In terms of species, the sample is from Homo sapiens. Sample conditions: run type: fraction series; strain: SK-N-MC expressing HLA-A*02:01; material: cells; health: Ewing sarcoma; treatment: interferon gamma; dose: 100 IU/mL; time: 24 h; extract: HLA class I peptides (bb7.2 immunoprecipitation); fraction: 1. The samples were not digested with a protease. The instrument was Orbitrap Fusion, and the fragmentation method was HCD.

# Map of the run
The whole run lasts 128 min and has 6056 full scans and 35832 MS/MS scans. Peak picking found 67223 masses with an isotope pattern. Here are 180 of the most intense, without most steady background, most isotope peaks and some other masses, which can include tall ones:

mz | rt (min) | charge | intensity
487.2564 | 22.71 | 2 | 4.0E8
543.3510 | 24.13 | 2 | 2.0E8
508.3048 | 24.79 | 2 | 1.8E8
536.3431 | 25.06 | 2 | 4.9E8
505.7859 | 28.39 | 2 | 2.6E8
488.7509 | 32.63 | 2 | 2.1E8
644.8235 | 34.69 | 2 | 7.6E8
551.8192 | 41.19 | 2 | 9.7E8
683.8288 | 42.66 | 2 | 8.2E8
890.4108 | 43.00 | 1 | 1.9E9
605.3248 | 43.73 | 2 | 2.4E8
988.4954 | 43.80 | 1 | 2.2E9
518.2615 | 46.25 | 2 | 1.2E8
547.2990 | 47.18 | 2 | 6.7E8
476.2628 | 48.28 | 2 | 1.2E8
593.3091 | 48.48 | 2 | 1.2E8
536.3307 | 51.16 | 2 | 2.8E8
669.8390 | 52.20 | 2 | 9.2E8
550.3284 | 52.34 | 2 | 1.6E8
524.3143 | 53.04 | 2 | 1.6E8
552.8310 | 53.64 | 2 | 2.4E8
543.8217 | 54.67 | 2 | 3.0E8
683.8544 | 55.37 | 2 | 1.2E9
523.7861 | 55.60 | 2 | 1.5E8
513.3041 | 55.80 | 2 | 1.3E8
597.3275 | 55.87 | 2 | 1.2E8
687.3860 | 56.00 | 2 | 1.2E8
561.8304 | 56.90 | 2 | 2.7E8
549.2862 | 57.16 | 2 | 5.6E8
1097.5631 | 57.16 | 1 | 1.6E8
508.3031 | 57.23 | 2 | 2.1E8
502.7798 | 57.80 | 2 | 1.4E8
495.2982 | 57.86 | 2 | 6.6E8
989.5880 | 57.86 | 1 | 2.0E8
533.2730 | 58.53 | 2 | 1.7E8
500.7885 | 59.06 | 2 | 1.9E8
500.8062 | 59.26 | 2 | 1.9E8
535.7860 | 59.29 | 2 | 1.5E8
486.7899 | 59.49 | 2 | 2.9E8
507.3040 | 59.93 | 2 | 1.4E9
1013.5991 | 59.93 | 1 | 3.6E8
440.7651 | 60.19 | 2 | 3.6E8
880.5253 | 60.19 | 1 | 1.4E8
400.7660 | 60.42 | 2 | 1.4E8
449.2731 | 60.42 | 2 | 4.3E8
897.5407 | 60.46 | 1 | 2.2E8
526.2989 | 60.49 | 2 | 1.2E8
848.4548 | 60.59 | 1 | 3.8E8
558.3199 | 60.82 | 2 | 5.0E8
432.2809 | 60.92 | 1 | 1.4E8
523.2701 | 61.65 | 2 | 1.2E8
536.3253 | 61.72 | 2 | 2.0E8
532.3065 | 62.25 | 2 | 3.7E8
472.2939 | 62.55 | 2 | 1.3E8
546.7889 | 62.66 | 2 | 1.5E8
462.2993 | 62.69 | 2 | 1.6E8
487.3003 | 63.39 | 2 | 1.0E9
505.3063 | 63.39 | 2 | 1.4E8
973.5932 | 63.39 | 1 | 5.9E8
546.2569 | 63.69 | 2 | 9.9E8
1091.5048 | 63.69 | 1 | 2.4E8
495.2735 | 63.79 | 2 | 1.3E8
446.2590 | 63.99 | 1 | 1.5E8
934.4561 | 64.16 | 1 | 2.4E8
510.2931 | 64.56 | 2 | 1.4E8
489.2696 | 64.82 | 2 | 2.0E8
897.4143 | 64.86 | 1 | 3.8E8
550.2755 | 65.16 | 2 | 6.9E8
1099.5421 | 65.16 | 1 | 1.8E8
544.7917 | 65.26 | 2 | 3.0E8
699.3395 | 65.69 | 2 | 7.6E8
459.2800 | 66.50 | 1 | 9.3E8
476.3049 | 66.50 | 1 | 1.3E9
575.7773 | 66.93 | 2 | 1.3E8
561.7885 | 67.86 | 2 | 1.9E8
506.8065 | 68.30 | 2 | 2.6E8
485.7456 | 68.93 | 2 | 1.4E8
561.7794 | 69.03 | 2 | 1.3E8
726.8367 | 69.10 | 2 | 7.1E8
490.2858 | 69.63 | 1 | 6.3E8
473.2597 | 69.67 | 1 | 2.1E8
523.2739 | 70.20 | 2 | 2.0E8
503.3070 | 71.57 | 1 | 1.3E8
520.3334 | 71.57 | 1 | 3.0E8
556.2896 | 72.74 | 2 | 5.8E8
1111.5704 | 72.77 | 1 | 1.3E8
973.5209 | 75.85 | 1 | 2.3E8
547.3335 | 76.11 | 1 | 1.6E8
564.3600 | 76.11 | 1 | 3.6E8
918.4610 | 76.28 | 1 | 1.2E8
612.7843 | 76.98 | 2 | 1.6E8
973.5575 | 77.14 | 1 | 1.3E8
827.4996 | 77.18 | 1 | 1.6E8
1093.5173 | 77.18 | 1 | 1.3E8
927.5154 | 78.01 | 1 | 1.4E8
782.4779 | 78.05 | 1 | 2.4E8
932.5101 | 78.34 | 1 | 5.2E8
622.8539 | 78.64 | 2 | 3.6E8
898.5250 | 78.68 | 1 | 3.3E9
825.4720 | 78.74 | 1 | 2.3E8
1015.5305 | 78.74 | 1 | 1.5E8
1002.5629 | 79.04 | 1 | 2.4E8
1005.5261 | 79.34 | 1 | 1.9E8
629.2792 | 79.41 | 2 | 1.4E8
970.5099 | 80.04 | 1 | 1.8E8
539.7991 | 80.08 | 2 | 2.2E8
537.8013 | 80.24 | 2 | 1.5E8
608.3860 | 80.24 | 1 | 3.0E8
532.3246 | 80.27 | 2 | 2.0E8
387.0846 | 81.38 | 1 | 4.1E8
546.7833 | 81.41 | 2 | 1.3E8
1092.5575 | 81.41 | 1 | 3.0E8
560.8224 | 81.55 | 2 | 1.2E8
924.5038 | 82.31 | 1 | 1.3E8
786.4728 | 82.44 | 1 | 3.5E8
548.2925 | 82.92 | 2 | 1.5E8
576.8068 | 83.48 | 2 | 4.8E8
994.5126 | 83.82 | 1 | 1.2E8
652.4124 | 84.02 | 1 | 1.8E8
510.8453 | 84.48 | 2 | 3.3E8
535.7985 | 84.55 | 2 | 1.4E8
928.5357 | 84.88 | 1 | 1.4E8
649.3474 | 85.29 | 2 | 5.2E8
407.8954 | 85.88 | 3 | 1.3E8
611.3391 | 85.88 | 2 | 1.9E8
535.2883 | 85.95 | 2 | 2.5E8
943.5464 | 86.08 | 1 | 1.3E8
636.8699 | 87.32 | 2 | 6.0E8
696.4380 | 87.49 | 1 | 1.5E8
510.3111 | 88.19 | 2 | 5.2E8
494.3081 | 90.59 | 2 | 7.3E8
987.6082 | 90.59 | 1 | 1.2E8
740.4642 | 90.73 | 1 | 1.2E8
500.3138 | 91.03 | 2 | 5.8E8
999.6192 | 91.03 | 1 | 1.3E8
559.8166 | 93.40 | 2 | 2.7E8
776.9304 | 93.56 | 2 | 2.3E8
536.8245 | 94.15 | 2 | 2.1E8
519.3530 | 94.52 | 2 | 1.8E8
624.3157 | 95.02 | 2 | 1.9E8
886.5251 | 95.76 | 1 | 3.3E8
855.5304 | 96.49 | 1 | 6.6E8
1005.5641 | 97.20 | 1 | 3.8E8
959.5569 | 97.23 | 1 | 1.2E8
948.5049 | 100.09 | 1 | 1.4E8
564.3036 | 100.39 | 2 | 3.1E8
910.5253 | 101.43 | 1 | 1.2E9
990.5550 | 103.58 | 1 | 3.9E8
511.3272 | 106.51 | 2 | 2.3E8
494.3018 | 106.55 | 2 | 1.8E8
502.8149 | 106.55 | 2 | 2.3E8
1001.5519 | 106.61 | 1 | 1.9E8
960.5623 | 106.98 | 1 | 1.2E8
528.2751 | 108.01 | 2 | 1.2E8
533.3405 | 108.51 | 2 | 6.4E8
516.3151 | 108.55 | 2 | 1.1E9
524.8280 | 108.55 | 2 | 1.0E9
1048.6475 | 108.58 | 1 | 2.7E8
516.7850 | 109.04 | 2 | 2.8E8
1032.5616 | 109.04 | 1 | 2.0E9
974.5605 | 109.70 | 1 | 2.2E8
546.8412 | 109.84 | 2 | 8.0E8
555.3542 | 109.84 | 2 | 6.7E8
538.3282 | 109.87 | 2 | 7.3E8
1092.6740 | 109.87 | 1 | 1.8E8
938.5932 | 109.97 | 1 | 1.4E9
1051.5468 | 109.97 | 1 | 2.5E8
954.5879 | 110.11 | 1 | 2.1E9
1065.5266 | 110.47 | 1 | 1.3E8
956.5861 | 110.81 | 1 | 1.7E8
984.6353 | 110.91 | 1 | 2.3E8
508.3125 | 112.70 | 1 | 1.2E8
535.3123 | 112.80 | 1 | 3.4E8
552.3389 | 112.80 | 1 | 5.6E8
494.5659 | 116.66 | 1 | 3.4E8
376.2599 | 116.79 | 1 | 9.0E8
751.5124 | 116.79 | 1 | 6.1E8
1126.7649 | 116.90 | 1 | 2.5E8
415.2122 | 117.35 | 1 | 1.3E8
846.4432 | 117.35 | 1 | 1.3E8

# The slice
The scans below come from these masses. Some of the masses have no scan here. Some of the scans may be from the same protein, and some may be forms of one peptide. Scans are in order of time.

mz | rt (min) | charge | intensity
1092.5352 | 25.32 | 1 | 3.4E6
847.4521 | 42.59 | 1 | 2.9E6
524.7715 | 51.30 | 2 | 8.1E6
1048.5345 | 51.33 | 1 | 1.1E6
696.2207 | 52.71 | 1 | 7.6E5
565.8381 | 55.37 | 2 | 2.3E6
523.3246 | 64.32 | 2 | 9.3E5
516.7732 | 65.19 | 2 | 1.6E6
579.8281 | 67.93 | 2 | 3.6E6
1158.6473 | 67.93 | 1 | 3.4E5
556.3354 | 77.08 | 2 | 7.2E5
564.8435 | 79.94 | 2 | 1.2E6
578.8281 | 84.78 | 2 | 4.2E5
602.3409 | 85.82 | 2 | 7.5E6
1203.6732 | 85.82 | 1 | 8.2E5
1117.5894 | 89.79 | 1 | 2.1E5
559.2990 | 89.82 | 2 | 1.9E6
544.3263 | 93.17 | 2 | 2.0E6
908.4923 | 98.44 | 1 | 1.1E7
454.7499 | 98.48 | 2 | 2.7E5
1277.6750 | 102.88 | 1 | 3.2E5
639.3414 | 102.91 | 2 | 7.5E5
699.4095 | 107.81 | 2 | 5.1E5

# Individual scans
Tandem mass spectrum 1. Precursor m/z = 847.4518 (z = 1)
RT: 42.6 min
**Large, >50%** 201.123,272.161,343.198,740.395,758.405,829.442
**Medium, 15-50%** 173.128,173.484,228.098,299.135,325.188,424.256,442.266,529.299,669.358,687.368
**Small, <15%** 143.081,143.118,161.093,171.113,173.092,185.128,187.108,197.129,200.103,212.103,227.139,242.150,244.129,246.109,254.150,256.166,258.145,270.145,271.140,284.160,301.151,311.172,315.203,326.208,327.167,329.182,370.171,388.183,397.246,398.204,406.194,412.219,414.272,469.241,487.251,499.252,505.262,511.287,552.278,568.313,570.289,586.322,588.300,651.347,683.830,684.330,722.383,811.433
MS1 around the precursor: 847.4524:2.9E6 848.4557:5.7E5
Call: SLAAVSGTAA
How sure: very high, 99%
Protein: Interferon regulatory factor 2-binding protein 2 (IRF2BP2, Q7Z5L9)
Annotated peaks: [(272.161, "b3"), (758.405, "b9"), (201.123, "b2"), (740.395, "b9-H2O"), (343.198, "b4"), (829.442, "p-H2O"), (687.368, "b8"), (173.128, "a2"), (442.266, "b5"), (669.358, "b8-H2O"), (424.256, "b5-H2O"), (228.098, "internal-SGT-H2O"), (529.299, "b6"), (414.272, "a5"), (586.322, "b7"), (388.183, "y5-H2O"), (315.203, "a4"), (406.194, "y5"), (301.151, "y4-H2O"), (143.081, "y2-H2O"), (246.109, "internal-SGT"), (511.287, "b6-H2O"), (187.108, "internal-VS"), (505.262, "y6"), (487.251, "y6-H2O"), (258.145, "internal-AVS"), (329.182, "internal-AAVS"), (244.129, "y3-H2O"), (185.128, "internal-LA"), (171.113, "internal-AV"), (256.166, "internal-LAA"), (143.118, "internal-AV-CO"), (568.313, "b7-H2O"), (161.093, "y2"), (173.092, "internal-TA"), (242.150, "internal-AAV")]

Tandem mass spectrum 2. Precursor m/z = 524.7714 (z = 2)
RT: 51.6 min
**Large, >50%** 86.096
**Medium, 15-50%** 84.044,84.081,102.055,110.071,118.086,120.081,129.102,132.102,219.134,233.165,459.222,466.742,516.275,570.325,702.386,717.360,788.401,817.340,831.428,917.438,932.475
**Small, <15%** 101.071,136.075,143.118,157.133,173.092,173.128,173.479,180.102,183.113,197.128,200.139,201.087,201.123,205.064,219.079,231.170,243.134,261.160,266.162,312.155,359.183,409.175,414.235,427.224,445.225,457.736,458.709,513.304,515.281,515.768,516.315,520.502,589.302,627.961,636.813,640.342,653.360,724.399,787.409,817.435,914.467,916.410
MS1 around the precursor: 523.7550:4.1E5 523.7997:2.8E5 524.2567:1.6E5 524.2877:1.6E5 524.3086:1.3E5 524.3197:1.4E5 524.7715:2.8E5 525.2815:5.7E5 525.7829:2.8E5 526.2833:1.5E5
Call: KLGDVGM[Oxidation]AEL
How sure: very high, 99%
Protein: Ribonuclease inhibitor (RNH1, P13489)
Annotated peaks: [(86.096, "immonium L/I"), (132.102, "y1"), (84.081, "immonium K-NH3"), (917.438, "b9"), (788.401, "b8"), (102.055, "immonium E"), (459.222, "b9^2"), (84.044, "immonium E-H2O"), (717.360, "b7"), (570.325, "b6"), (243.134, "y2-H2O"), (515.768, "p-H2O^2"), (513.304, "b5"), (359.183, "b7^2"), (653.360, "b7-CH4SO"), (414.235, "b4"), (724.399, "b8-CH4SO")]

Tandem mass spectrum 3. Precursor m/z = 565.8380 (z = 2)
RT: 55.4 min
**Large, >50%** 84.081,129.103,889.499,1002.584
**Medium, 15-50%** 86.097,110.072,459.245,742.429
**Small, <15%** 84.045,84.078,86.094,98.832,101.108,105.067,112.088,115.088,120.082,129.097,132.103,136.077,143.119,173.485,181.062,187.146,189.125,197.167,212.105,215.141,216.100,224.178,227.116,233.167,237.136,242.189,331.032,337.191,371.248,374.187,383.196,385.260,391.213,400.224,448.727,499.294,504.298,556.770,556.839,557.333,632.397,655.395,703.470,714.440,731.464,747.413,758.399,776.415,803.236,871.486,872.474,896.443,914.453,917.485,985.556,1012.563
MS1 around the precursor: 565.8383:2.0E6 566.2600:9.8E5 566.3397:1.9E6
Call: KLFSRVPNGL
How sure: very high, 99%
Protein: Cullin-3 (CUL3, Q13618)
Annotated peaks: [(889.499, "y8"), (84.081, "immonium K-NH3"), (1002.584, "y9"), (86.097, "immonium L/I"), (742.429, "y7"), (557.333, "p-NH3^2"), (120.082, "immonium F"), (400.224, "y4"), (872.474, "y8-NH3"), (731.464, "b6"), (391.213, "internal-FSR"), (504.298, "internal-LFSR"), (212.105, "internal-PN"), (224.178, "b2-H2O"), (101.108, "a1"), (632.397, "b5"), (242.189, "b2"), (703.470, "a6"), (556.839, "p-H2O^2"), (132.103, "y1"), (871.486, "y8-H2O"), (383.196, "y4-NH3"), (371.248, "b3-H2O"), (499.294, "y5"), (112.088, "immonium R-NH3"), (189.125, "y2"), (985.556, "y9-NH3"), (655.395, "y6"), (714.440, "b6-NH3")]

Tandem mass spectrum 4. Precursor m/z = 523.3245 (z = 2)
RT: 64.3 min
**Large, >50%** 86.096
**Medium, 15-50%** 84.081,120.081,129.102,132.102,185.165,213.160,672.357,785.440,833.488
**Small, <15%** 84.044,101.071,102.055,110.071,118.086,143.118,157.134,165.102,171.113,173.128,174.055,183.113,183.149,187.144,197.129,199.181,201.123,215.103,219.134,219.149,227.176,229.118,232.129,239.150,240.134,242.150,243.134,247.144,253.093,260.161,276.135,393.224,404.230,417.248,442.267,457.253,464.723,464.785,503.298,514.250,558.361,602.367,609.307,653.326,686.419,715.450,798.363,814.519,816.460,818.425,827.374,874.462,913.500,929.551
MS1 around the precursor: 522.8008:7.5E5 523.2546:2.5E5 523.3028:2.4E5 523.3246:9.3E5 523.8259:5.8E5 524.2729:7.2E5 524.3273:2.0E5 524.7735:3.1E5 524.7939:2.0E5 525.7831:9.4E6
Call: VIFQKVVNV
How sure: very high, 99%
Protein: AP-3 complex subunit beta-1 (AP3B1, O00203)
Annotated peaks: [(86.096, "immonium L/I"), (833.488, "y7"), (185.165, "a2"), (120.081, "immonium F"), (213.160, "b2"), (84.081, "immonium K-NH3"), (84.044, "immonium Q-NH3"), (503.298, "internal-FQKV"), (118.086, "y1"), (276.135, "internal-FQ"), (101.071, "immonium Q"), (417.248, "y7^2"), (232.129, "y2"), (814.519, "b7"), (558.361, "y5"), (686.419, "y6"), (715.450, "b6"), (215.103, "y2-NH3"), (816.460, "y7-NH3"), (929.551, "y8-NH3"), (464.785, "b8^2"), (404.230, "internal-FQK")]

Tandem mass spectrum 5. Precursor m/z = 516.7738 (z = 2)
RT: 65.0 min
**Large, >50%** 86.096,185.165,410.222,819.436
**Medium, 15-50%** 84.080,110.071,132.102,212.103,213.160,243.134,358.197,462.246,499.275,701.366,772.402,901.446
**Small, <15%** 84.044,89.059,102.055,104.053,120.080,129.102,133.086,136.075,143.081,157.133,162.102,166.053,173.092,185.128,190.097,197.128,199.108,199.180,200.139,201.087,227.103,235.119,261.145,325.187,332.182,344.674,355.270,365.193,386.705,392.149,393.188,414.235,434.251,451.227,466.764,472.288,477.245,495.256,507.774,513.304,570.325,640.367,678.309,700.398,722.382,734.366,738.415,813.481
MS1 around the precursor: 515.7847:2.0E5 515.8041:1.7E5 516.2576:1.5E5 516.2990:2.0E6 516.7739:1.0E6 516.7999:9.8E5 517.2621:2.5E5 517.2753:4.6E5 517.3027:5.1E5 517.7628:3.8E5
Relative to scan 2, the neutral mass is about 16.00 Da lighter. Shared peaks include that scan's b4, b5, b6 and y1. Moved by the same mass, divided by the ion's charge: that scan's b7 to 701.366, b8 to 772.402, b9 to 901.446, b9^2 to 451.227.
Call: KLGDVGMAEL
How sure: very high, 99%
Protein: Ribonuclease inhibitor (RNH1, P13489)
Annotated peaks: [(86.096, "immonium L/I"), (132.102, "y1"), (901.446, "b9"), (772.402, "b8"), (243.134, "y2-H2O"), (701.366, "b7"), (84.080, "immonium K-NH3"), (102.055, "immonium E"), (451.227, "b9^2"), (84.044, "immonium E-H2O"), (570.325, "b6"), (104.053, "immonium M"), (261.145, "y2"), (513.304, "b5"), (507.774, "p-H2O^2"), (414.235, "b4"), (332.182, "y3"), (386.705, "b8^2")]
Likely interfering peptide: VLPNIHPEL (2+), giving b2 213.160, y3 358.197, y4 495.256, y6 722.382, y7 819.436

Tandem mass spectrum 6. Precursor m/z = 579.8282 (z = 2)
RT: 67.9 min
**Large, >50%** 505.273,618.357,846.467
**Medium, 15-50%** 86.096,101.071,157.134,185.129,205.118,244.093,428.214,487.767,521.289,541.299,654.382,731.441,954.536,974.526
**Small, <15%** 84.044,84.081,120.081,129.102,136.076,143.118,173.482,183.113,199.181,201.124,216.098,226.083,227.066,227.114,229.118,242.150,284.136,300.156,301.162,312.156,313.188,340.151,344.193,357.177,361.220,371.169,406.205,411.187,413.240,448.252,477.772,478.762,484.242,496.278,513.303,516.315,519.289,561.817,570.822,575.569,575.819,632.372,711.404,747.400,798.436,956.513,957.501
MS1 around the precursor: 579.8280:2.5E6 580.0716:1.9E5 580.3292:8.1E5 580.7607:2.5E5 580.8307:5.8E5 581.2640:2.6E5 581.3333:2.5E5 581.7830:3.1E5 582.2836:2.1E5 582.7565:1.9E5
Call: ALQDILGSRSV
How sure: very high, 99%
Protein: Actin-related protein 10 (ACTR10, Q9NZ32)
Annotated peaks: [(505.273, "y5"), (618.357, "y6"), (846.467, "y8"), (86.096, "immonium L/I"), (157.134, "a2"), (731.441, "y7"), (974.526, "y9"), (541.299, "b5"), (244.093, "internal-QD"), (654.382, "b6"), (954.536, "b9"), (428.214, "b4"), (101.071, "immonium Q"), (185.129, "b2"), (487.767, "y9^2"), (521.289, "b10^2"), (205.118, "y2"), (478.762, "y9-H2O^2"), (448.252, "y4"), (357.177, "internal-LQD"), (477.772, "b9^2"), (570.822, "p-H2O^2"), (957.501, "y9-NH3"), (513.303, "a5"), (313.188, "b3"), (84.044, "immonium Q-NH3"), (361.220, "y3"), (711.404, "b7"), (201.124, "internal-DI-CO"), (242.150, "internal-LQ"), (798.436, "b8"), (229.118, "internal-DI"), (216.098, "internal-QD-CO"), (301.162, "internal-GSR"), (344.193, "y3-NH3"), (411.187, "b4-NH3"), (956.513, "y9-H2O")]

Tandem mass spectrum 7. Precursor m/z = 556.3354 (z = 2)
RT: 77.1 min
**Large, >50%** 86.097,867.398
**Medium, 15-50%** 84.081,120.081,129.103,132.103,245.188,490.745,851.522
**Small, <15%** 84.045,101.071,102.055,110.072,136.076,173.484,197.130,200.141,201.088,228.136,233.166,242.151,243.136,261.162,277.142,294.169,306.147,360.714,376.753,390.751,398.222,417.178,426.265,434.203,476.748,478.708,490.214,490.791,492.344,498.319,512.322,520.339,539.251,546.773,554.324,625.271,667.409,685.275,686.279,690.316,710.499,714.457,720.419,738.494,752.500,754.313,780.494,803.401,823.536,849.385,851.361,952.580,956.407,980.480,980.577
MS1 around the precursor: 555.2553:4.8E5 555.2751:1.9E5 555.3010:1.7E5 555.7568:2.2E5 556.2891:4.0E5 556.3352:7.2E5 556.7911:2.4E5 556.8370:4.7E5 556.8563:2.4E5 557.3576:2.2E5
Call: FLHRLLAEI
How sure: very high, 99%
Protein: Actin-related protein 10 (ACTR10, Q9NZ32)
Annotated peaks: [(86.097, "immonium L/I"), (120.081, "immonium F"), (132.103, "y1"), (110.072, "immonium H"), (233.166, "a2"), (490.791, "b8^2"), (243.136, "y2-H2O"), (426.265, "b7^2"), (84.045, "immonium E-H2O"), (980.577, "b8"), (780.494, "b6"), (102.055, "immonium E"), (667.409, "b5"), (554.324, "b4"), (714.457, "y6"), (201.088, "internal-AE"), (390.751, "b6^2"), (752.500, "a6"), (952.580, "a8"), (398.222, "b3"), (520.339, "internal-LHRL"), (294.169, "internal-HR"), (261.162, "b2")]

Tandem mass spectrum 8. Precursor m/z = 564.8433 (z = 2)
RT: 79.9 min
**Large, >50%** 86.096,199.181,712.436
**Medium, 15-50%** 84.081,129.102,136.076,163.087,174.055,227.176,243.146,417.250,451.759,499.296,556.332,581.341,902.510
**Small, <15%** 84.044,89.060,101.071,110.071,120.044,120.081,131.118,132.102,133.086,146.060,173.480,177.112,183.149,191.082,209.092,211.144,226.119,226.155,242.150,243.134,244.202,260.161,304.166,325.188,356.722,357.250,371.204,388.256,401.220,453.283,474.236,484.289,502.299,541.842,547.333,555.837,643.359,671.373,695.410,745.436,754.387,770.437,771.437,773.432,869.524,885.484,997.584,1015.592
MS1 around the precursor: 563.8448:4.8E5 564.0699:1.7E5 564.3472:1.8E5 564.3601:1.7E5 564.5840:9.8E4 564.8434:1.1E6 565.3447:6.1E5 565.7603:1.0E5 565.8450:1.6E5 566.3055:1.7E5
Call: ILQFLPERI
How sure: low, 50%
Protein: Ral GTPase-activating protein subunit alpha-2 (RALGAPA2, Q2PPJ7), if the peptide is right
Annotated peaks: [(86.096, "immonium L/I"), (712.436, "b6"), (199.181, "a2"), (227.176, "b2"), (451.759, "y7^2"), (902.510, "y7"), (556.332, "p-NH3^2"), (417.250, "y3"), (499.296, "b8^2"), (695.410, "b6-NH3"), (183.149, "internal-LP-CO"), (132.102, "y1"), (502.299, "b4"), (885.484, "y7-NH3"), (484.289, "b4-H2O"), (997.584, "b8"), (211.144, "internal-LP"), (120.081, "immonium F"), (242.150, "internal-LQ"), (84.044, "immonium E-H2O"), (555.837, "p-H2O^2"), (101.071, "immonium Q"), (1015.592, "y8")]

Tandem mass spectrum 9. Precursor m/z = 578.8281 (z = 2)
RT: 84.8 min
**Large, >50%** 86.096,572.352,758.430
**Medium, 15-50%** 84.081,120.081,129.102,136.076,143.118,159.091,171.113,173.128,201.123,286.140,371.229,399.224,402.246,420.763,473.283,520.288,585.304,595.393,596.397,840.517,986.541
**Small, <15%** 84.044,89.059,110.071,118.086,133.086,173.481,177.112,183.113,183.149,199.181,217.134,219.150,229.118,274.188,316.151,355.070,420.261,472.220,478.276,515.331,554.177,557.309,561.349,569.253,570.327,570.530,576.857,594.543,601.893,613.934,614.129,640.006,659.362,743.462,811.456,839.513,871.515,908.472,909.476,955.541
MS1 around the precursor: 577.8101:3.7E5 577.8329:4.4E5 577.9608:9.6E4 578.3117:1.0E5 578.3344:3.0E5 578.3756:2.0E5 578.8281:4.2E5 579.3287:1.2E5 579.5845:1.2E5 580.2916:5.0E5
Call: GLDLWGIQRV
How sure: very high, 99%
Protein: Polyamine-transporting ATPase 13A3 (ATP13A3, Q9H7F0)
Annotated peaks: [(572.352, "y5"), (758.430, "y6"), (86.096, "immonium L/I"), (286.140, "b3"), (143.118, "a2"), (171.113, "b2"), (201.123, "internal-LD-CO"), (986.541, "y8"), (585.304, "b5"), (402.246, "y3"), (399.224, "b4"), (520.288, "b9^2"), (159.091, "immonium W"), (371.229, "a4"), (871.515, "y7"), (229.118, "internal-LD"), (274.188, "y2"), (557.309, "a5"), (515.331, "y4"), (118.086, "y1"), (472.220, "internal-DLWG"), (84.044, "immonium Q-NH3")]

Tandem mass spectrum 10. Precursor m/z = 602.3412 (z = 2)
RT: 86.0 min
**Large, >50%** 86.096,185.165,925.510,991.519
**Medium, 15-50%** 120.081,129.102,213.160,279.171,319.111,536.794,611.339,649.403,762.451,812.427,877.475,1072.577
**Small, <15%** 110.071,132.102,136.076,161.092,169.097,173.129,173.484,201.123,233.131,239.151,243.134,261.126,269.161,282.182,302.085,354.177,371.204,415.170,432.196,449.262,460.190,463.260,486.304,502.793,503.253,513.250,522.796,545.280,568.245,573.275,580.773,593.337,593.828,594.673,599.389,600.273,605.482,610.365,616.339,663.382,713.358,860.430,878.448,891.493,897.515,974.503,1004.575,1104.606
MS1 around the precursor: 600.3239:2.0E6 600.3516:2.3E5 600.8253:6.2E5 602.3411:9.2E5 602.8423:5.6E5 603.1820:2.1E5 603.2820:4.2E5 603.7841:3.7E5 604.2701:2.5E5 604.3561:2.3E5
Call: VINDVRDIFL
How sure: very high, 99%
Protein: Transcription initiation factor IIA subunit 1 (GTF2A1, P52655)
Annotated peaks: [(991.519, "y8"), (86.096, "immonium L/I"), (185.165, "a2"), (925.510, "b8"), (762.451, "y6"), (120.081, "immonium F"), (279.171, "y2"), (536.794, "b9^2"), (812.427, "b7"), (213.160, "b2"), (1072.577, "b9"), (877.475, "y7"), (132.102, "y1"), (897.515, "a8"), (663.382, "y5"), (371.204, "internal-DVR"), (463.260, "b8^2"), (1104.606, "y9"), (974.503, "y8-NH3"), (593.337, "p-H2O^2"), (593.828, "p-NH3^2")]

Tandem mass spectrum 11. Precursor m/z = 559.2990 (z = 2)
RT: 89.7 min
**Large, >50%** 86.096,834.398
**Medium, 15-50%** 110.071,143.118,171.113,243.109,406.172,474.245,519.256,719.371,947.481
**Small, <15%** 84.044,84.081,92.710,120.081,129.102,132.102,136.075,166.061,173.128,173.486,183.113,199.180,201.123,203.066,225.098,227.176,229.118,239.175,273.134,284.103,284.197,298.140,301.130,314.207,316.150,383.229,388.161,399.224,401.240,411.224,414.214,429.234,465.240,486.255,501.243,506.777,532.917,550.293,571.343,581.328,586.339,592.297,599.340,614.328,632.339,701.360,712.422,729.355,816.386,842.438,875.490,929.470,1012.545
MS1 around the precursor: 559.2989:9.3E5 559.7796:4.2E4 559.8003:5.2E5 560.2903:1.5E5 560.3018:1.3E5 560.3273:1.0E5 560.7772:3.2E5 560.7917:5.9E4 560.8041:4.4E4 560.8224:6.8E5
Call: GLIDSLIYHS
How sure: very high, 99%
Protein: Endoplasmic reticulum-Golgi intermediate compartment protein 3 (ERGIC3, Q9Y282)
Annotated peaks: [(86.096, "immonium L/I"), (834.398, "y7"), (143.118, "a2"), (947.481, "y8"), (243.109, "y2"), (110.071, "immonium H"), (719.371, "y6"), (171.113, "b2"), (406.172, "y3"), (519.256, "y4"), (474.245, "y8^2"), (301.130, "internal-YH"), (284.197, "b3"), (298.140, "internal-IDS-H2O"), (225.098, "y2-H2O"), (316.150, "internal-IDS"), (632.339, "y5"), (599.340, "b6"), (506.777, "b9^2"), (229.118, "internal-ID"), (201.123, "internal-SL"), (429.234, "internal-LIDS"), (712.422, "b7"), (550.293, "p-H2O^2"), (388.161, "y3-H2O"), (816.386, "y7-H2O"), (486.255, "b5"), (399.224, "b4"), (136.075, "immonium Y"), (701.360, "y6-H2O"), (273.134, "internal-YH-CO"), (414.214, "internal-IYH"), (581.328, "b6-H2O"), (614.328, "y5-H2O"), (173.128, "internal-SL-CO"), (929.470, "y8-H2O"), (465.240, "y8-H2O^2"), (183.113, "internal-SL-H2O"), (501.243, "y4-H2O"), (199.180, "internal-LI-CO"), (203.066, "internal-DS"), (571.343, "a6"), (1012.545, "b9"), (314.207, "internal-SLI"), (875.490, "b8"), (227.176, "internal-LI")]

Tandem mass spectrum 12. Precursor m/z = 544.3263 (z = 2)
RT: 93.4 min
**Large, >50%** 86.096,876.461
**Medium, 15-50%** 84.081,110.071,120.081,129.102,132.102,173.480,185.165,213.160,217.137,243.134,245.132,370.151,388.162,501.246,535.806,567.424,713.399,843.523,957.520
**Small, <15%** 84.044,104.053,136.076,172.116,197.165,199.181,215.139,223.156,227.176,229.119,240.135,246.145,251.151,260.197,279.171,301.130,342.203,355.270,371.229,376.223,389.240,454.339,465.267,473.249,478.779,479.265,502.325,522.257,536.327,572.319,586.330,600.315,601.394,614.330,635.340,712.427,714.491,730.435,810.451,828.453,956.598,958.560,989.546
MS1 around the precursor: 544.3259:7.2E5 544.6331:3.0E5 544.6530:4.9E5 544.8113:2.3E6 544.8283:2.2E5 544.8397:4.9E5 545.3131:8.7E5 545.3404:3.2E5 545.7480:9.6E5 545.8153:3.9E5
Call: MLIEVIEKL
How sure: very high, 99%
Protein: AP-3 complex subunit beta-1 (AP3B1, O00203)
Annotated peaks: [(86.096, "immonium L/I"), (217.137, "a2"), (843.523, "y7"), (132.102, "y1"), (245.132, "b2"), (84.081, "immonium K-NH3"), (535.806, "p-NH3^2"), (730.435, "y6"), (104.053, "immonium M"), (478.779, "b8^2"), (260.197, "y2"), (342.203, "internal-IEV"), (601.394, "y5"), (586.330, "b5"), (502.325, "y4"), (956.598, "y8"), (84.044, "immonium E-H2O"), (828.453, "b7"), (389.240, "y3"), (810.451, "b7-H2O"), (712.427, "y6-H2O"), (371.229, "y3-H2O")]
Likely interfering peptide: VLSYHIPFL (2+), giving b2 213.160, y2 279.171, y3 376.223, b5 600.315, b6 713.399, y7 876.461, b8 957.520, y8 989.546

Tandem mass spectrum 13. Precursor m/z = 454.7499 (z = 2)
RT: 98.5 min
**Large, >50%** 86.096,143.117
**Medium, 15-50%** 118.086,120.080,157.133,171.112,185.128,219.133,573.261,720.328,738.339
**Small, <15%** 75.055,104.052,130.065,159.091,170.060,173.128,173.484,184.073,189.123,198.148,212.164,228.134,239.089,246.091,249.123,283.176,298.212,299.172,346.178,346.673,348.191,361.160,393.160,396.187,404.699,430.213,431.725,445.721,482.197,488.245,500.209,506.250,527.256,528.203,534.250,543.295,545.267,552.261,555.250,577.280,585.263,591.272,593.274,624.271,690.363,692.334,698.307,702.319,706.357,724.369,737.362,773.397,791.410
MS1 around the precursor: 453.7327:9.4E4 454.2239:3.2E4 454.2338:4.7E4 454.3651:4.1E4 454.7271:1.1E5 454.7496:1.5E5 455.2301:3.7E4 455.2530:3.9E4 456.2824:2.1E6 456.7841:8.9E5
Call: AIIGGMFTV
How sure: very high, 99%
Protein: Endoplasmic reticulum-Golgi intermediate compartment protein 3 (ERGIC3, Q9Y282)
Annotated peaks: [(86.096, "immonium L/I"), (118.086, "y1"), (157.133, "a2"), (120.080, "immonium F"), (185.128, "b2"), (219.133, "y2"), (791.410, "b8"), (724.369, "y7"), (228.134, "internal-IGG"), (706.357, "y7-H2O"), (690.363, "b7"), (104.052, "immonium M"), (593.274, "y6-H2O"), (543.295, "b6"), (773.397, "b8-H2O"), (348.191, "y3-H2O"), (246.091, "internal-GGM"), (298.212, "b3"), (393.160, "internal-GGMF")]

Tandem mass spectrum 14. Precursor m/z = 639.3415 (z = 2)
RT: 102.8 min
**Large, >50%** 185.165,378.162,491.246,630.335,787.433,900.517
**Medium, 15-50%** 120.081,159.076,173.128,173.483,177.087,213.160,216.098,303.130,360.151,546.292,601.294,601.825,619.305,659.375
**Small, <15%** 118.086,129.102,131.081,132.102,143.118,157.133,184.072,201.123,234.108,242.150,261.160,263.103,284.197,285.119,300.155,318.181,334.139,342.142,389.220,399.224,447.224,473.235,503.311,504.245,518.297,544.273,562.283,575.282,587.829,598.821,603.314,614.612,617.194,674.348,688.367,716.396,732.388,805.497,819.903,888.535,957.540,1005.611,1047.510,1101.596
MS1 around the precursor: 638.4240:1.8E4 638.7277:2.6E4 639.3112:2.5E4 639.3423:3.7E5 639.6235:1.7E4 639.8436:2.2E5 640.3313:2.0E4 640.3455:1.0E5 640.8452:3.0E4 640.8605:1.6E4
Call: VLADFLGAIGSGTG
How sure: very high, 99%
Protein: Protein transport protein Sec61 subunit alpha isoform 2 (SEC61A2, Q9H9S3) (or a close relative)
Annotated peaks: [(630.335, "p-H2O^2"), (900.517, "b9"), (787.433, "b8"), (491.246, "y6"), (378.162, "y5"), (185.165, "a2"), (213.160, "b2"), (303.130, "y4-H2O"), (360.151, "y5-H2O"), (659.375, "b6"), (120.081, "immonium F"), (159.076, "y2-H2O"), (177.087, "y2"), (619.305, "y8"), (546.292, "b5"), (216.098, "y3-H2O"), (601.294, "y8-H2O"), (732.388, "y9"), (1047.510, "y12-H2O"), (473.235, "y6-H2O"), (399.224, "b4"), (716.396, "b7"), (447.224, "internal-LADF"), (234.108, "y3"), (334.139, "internal-ADF"), (300.155, "internal-LAD"), (242.150, "internal-LGA"), (389.220, "internal-FLGA"), (544.273, "y7-H2O"), (957.540, "b10"), (284.197, "b3"), (261.160, "internal-FL"), (318.181, "internal-FLG"), (1101.596, "b12"), (562.283, "y7"), (263.103, "internal-DF"), (518.297, "a5")]

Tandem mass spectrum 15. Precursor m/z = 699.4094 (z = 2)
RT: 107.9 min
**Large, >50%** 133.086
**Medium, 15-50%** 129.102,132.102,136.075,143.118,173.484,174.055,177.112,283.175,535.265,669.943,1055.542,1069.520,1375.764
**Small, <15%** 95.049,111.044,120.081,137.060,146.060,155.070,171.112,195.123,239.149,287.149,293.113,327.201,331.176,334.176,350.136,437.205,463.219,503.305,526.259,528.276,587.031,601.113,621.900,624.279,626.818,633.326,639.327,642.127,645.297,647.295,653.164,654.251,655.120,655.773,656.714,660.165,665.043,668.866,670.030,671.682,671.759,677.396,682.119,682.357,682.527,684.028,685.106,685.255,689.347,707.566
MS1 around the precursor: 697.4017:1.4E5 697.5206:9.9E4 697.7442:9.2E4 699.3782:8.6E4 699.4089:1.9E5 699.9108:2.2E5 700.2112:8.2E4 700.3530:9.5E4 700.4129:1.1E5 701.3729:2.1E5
Call: no reliable match

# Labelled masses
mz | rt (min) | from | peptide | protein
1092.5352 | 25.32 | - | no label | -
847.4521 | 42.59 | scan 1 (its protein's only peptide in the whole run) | SLAAVSGTAA | IRF2BP2 (rests on one peptide)
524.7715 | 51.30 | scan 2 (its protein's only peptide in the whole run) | KLGDVGM[Oxidation]AEL | RNH1 (rests on one peptide)
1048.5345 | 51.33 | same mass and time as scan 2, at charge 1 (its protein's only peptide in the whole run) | KLGDVGM[Oxidation]AEL | RNH1 (rests on one peptide)
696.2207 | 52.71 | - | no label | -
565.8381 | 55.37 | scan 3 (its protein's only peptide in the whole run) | KLFSRVPNGL | CUL3 (rests on one peptide)
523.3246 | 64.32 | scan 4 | VIFQKVVNV | AP3B1
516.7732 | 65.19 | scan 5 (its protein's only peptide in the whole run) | KLGDVGMAEL | RNH1 (rests on one peptide)
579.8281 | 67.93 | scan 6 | ALQDILGSRSV | ACTR10
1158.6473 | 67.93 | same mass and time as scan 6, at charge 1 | ALQDILGSRSV | ACTR10
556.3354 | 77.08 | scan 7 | FLHRLLAEI | ACTR10
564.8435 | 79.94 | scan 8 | ILQFLPERI (uncertain) | RALGAPA2, if the peptide is right
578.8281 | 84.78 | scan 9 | GLDLWGIQRV | ATP13A3
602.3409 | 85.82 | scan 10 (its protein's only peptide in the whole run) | VINDVRDIFL | GTF2A1 (rests on one peptide)
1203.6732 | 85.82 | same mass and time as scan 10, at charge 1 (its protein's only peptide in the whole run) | VINDVRDIFL | GTF2A1 (rests on one peptide)
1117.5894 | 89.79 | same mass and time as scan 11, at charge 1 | GLIDSLIYHS | ERGIC3
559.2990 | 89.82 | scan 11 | GLIDSLIYHS | ERGIC3
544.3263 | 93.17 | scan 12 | MLIEVIEKL | AP3B1
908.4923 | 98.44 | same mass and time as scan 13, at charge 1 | AIIGGMFTV | ERGIC3
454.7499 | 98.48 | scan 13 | AIIGGMFTV | ERGIC3
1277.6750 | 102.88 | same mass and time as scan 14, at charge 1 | VLADFLGAIGSGTG | SEC61A2 (or a close relative)
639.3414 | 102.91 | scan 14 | VLADFLGAIGSGTG | SEC61A2 (or a close relative)
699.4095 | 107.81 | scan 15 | no label | -

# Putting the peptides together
- Scans 4 and 12: 2 peptides of AP-3 complex subunit beta-1 (AP3B1, O00203). These scans cover residues 187-195 and 1021-1029 of its 1094 residues.
- Scans 6 and 7: 2 peptides of Actin-related protein 10 (ACTR10, Q9NZ32). These scans cover residues 315-323 and 363-373 of its 417 residues.
- Scans 11 and 13: 2 peptides of Endoplasmic reticulum-Golgi intermediate compartment protein 3 (ERGIC3, Q9Y282). These scans cover residues 350-358 and 360-369 of its 383 residues.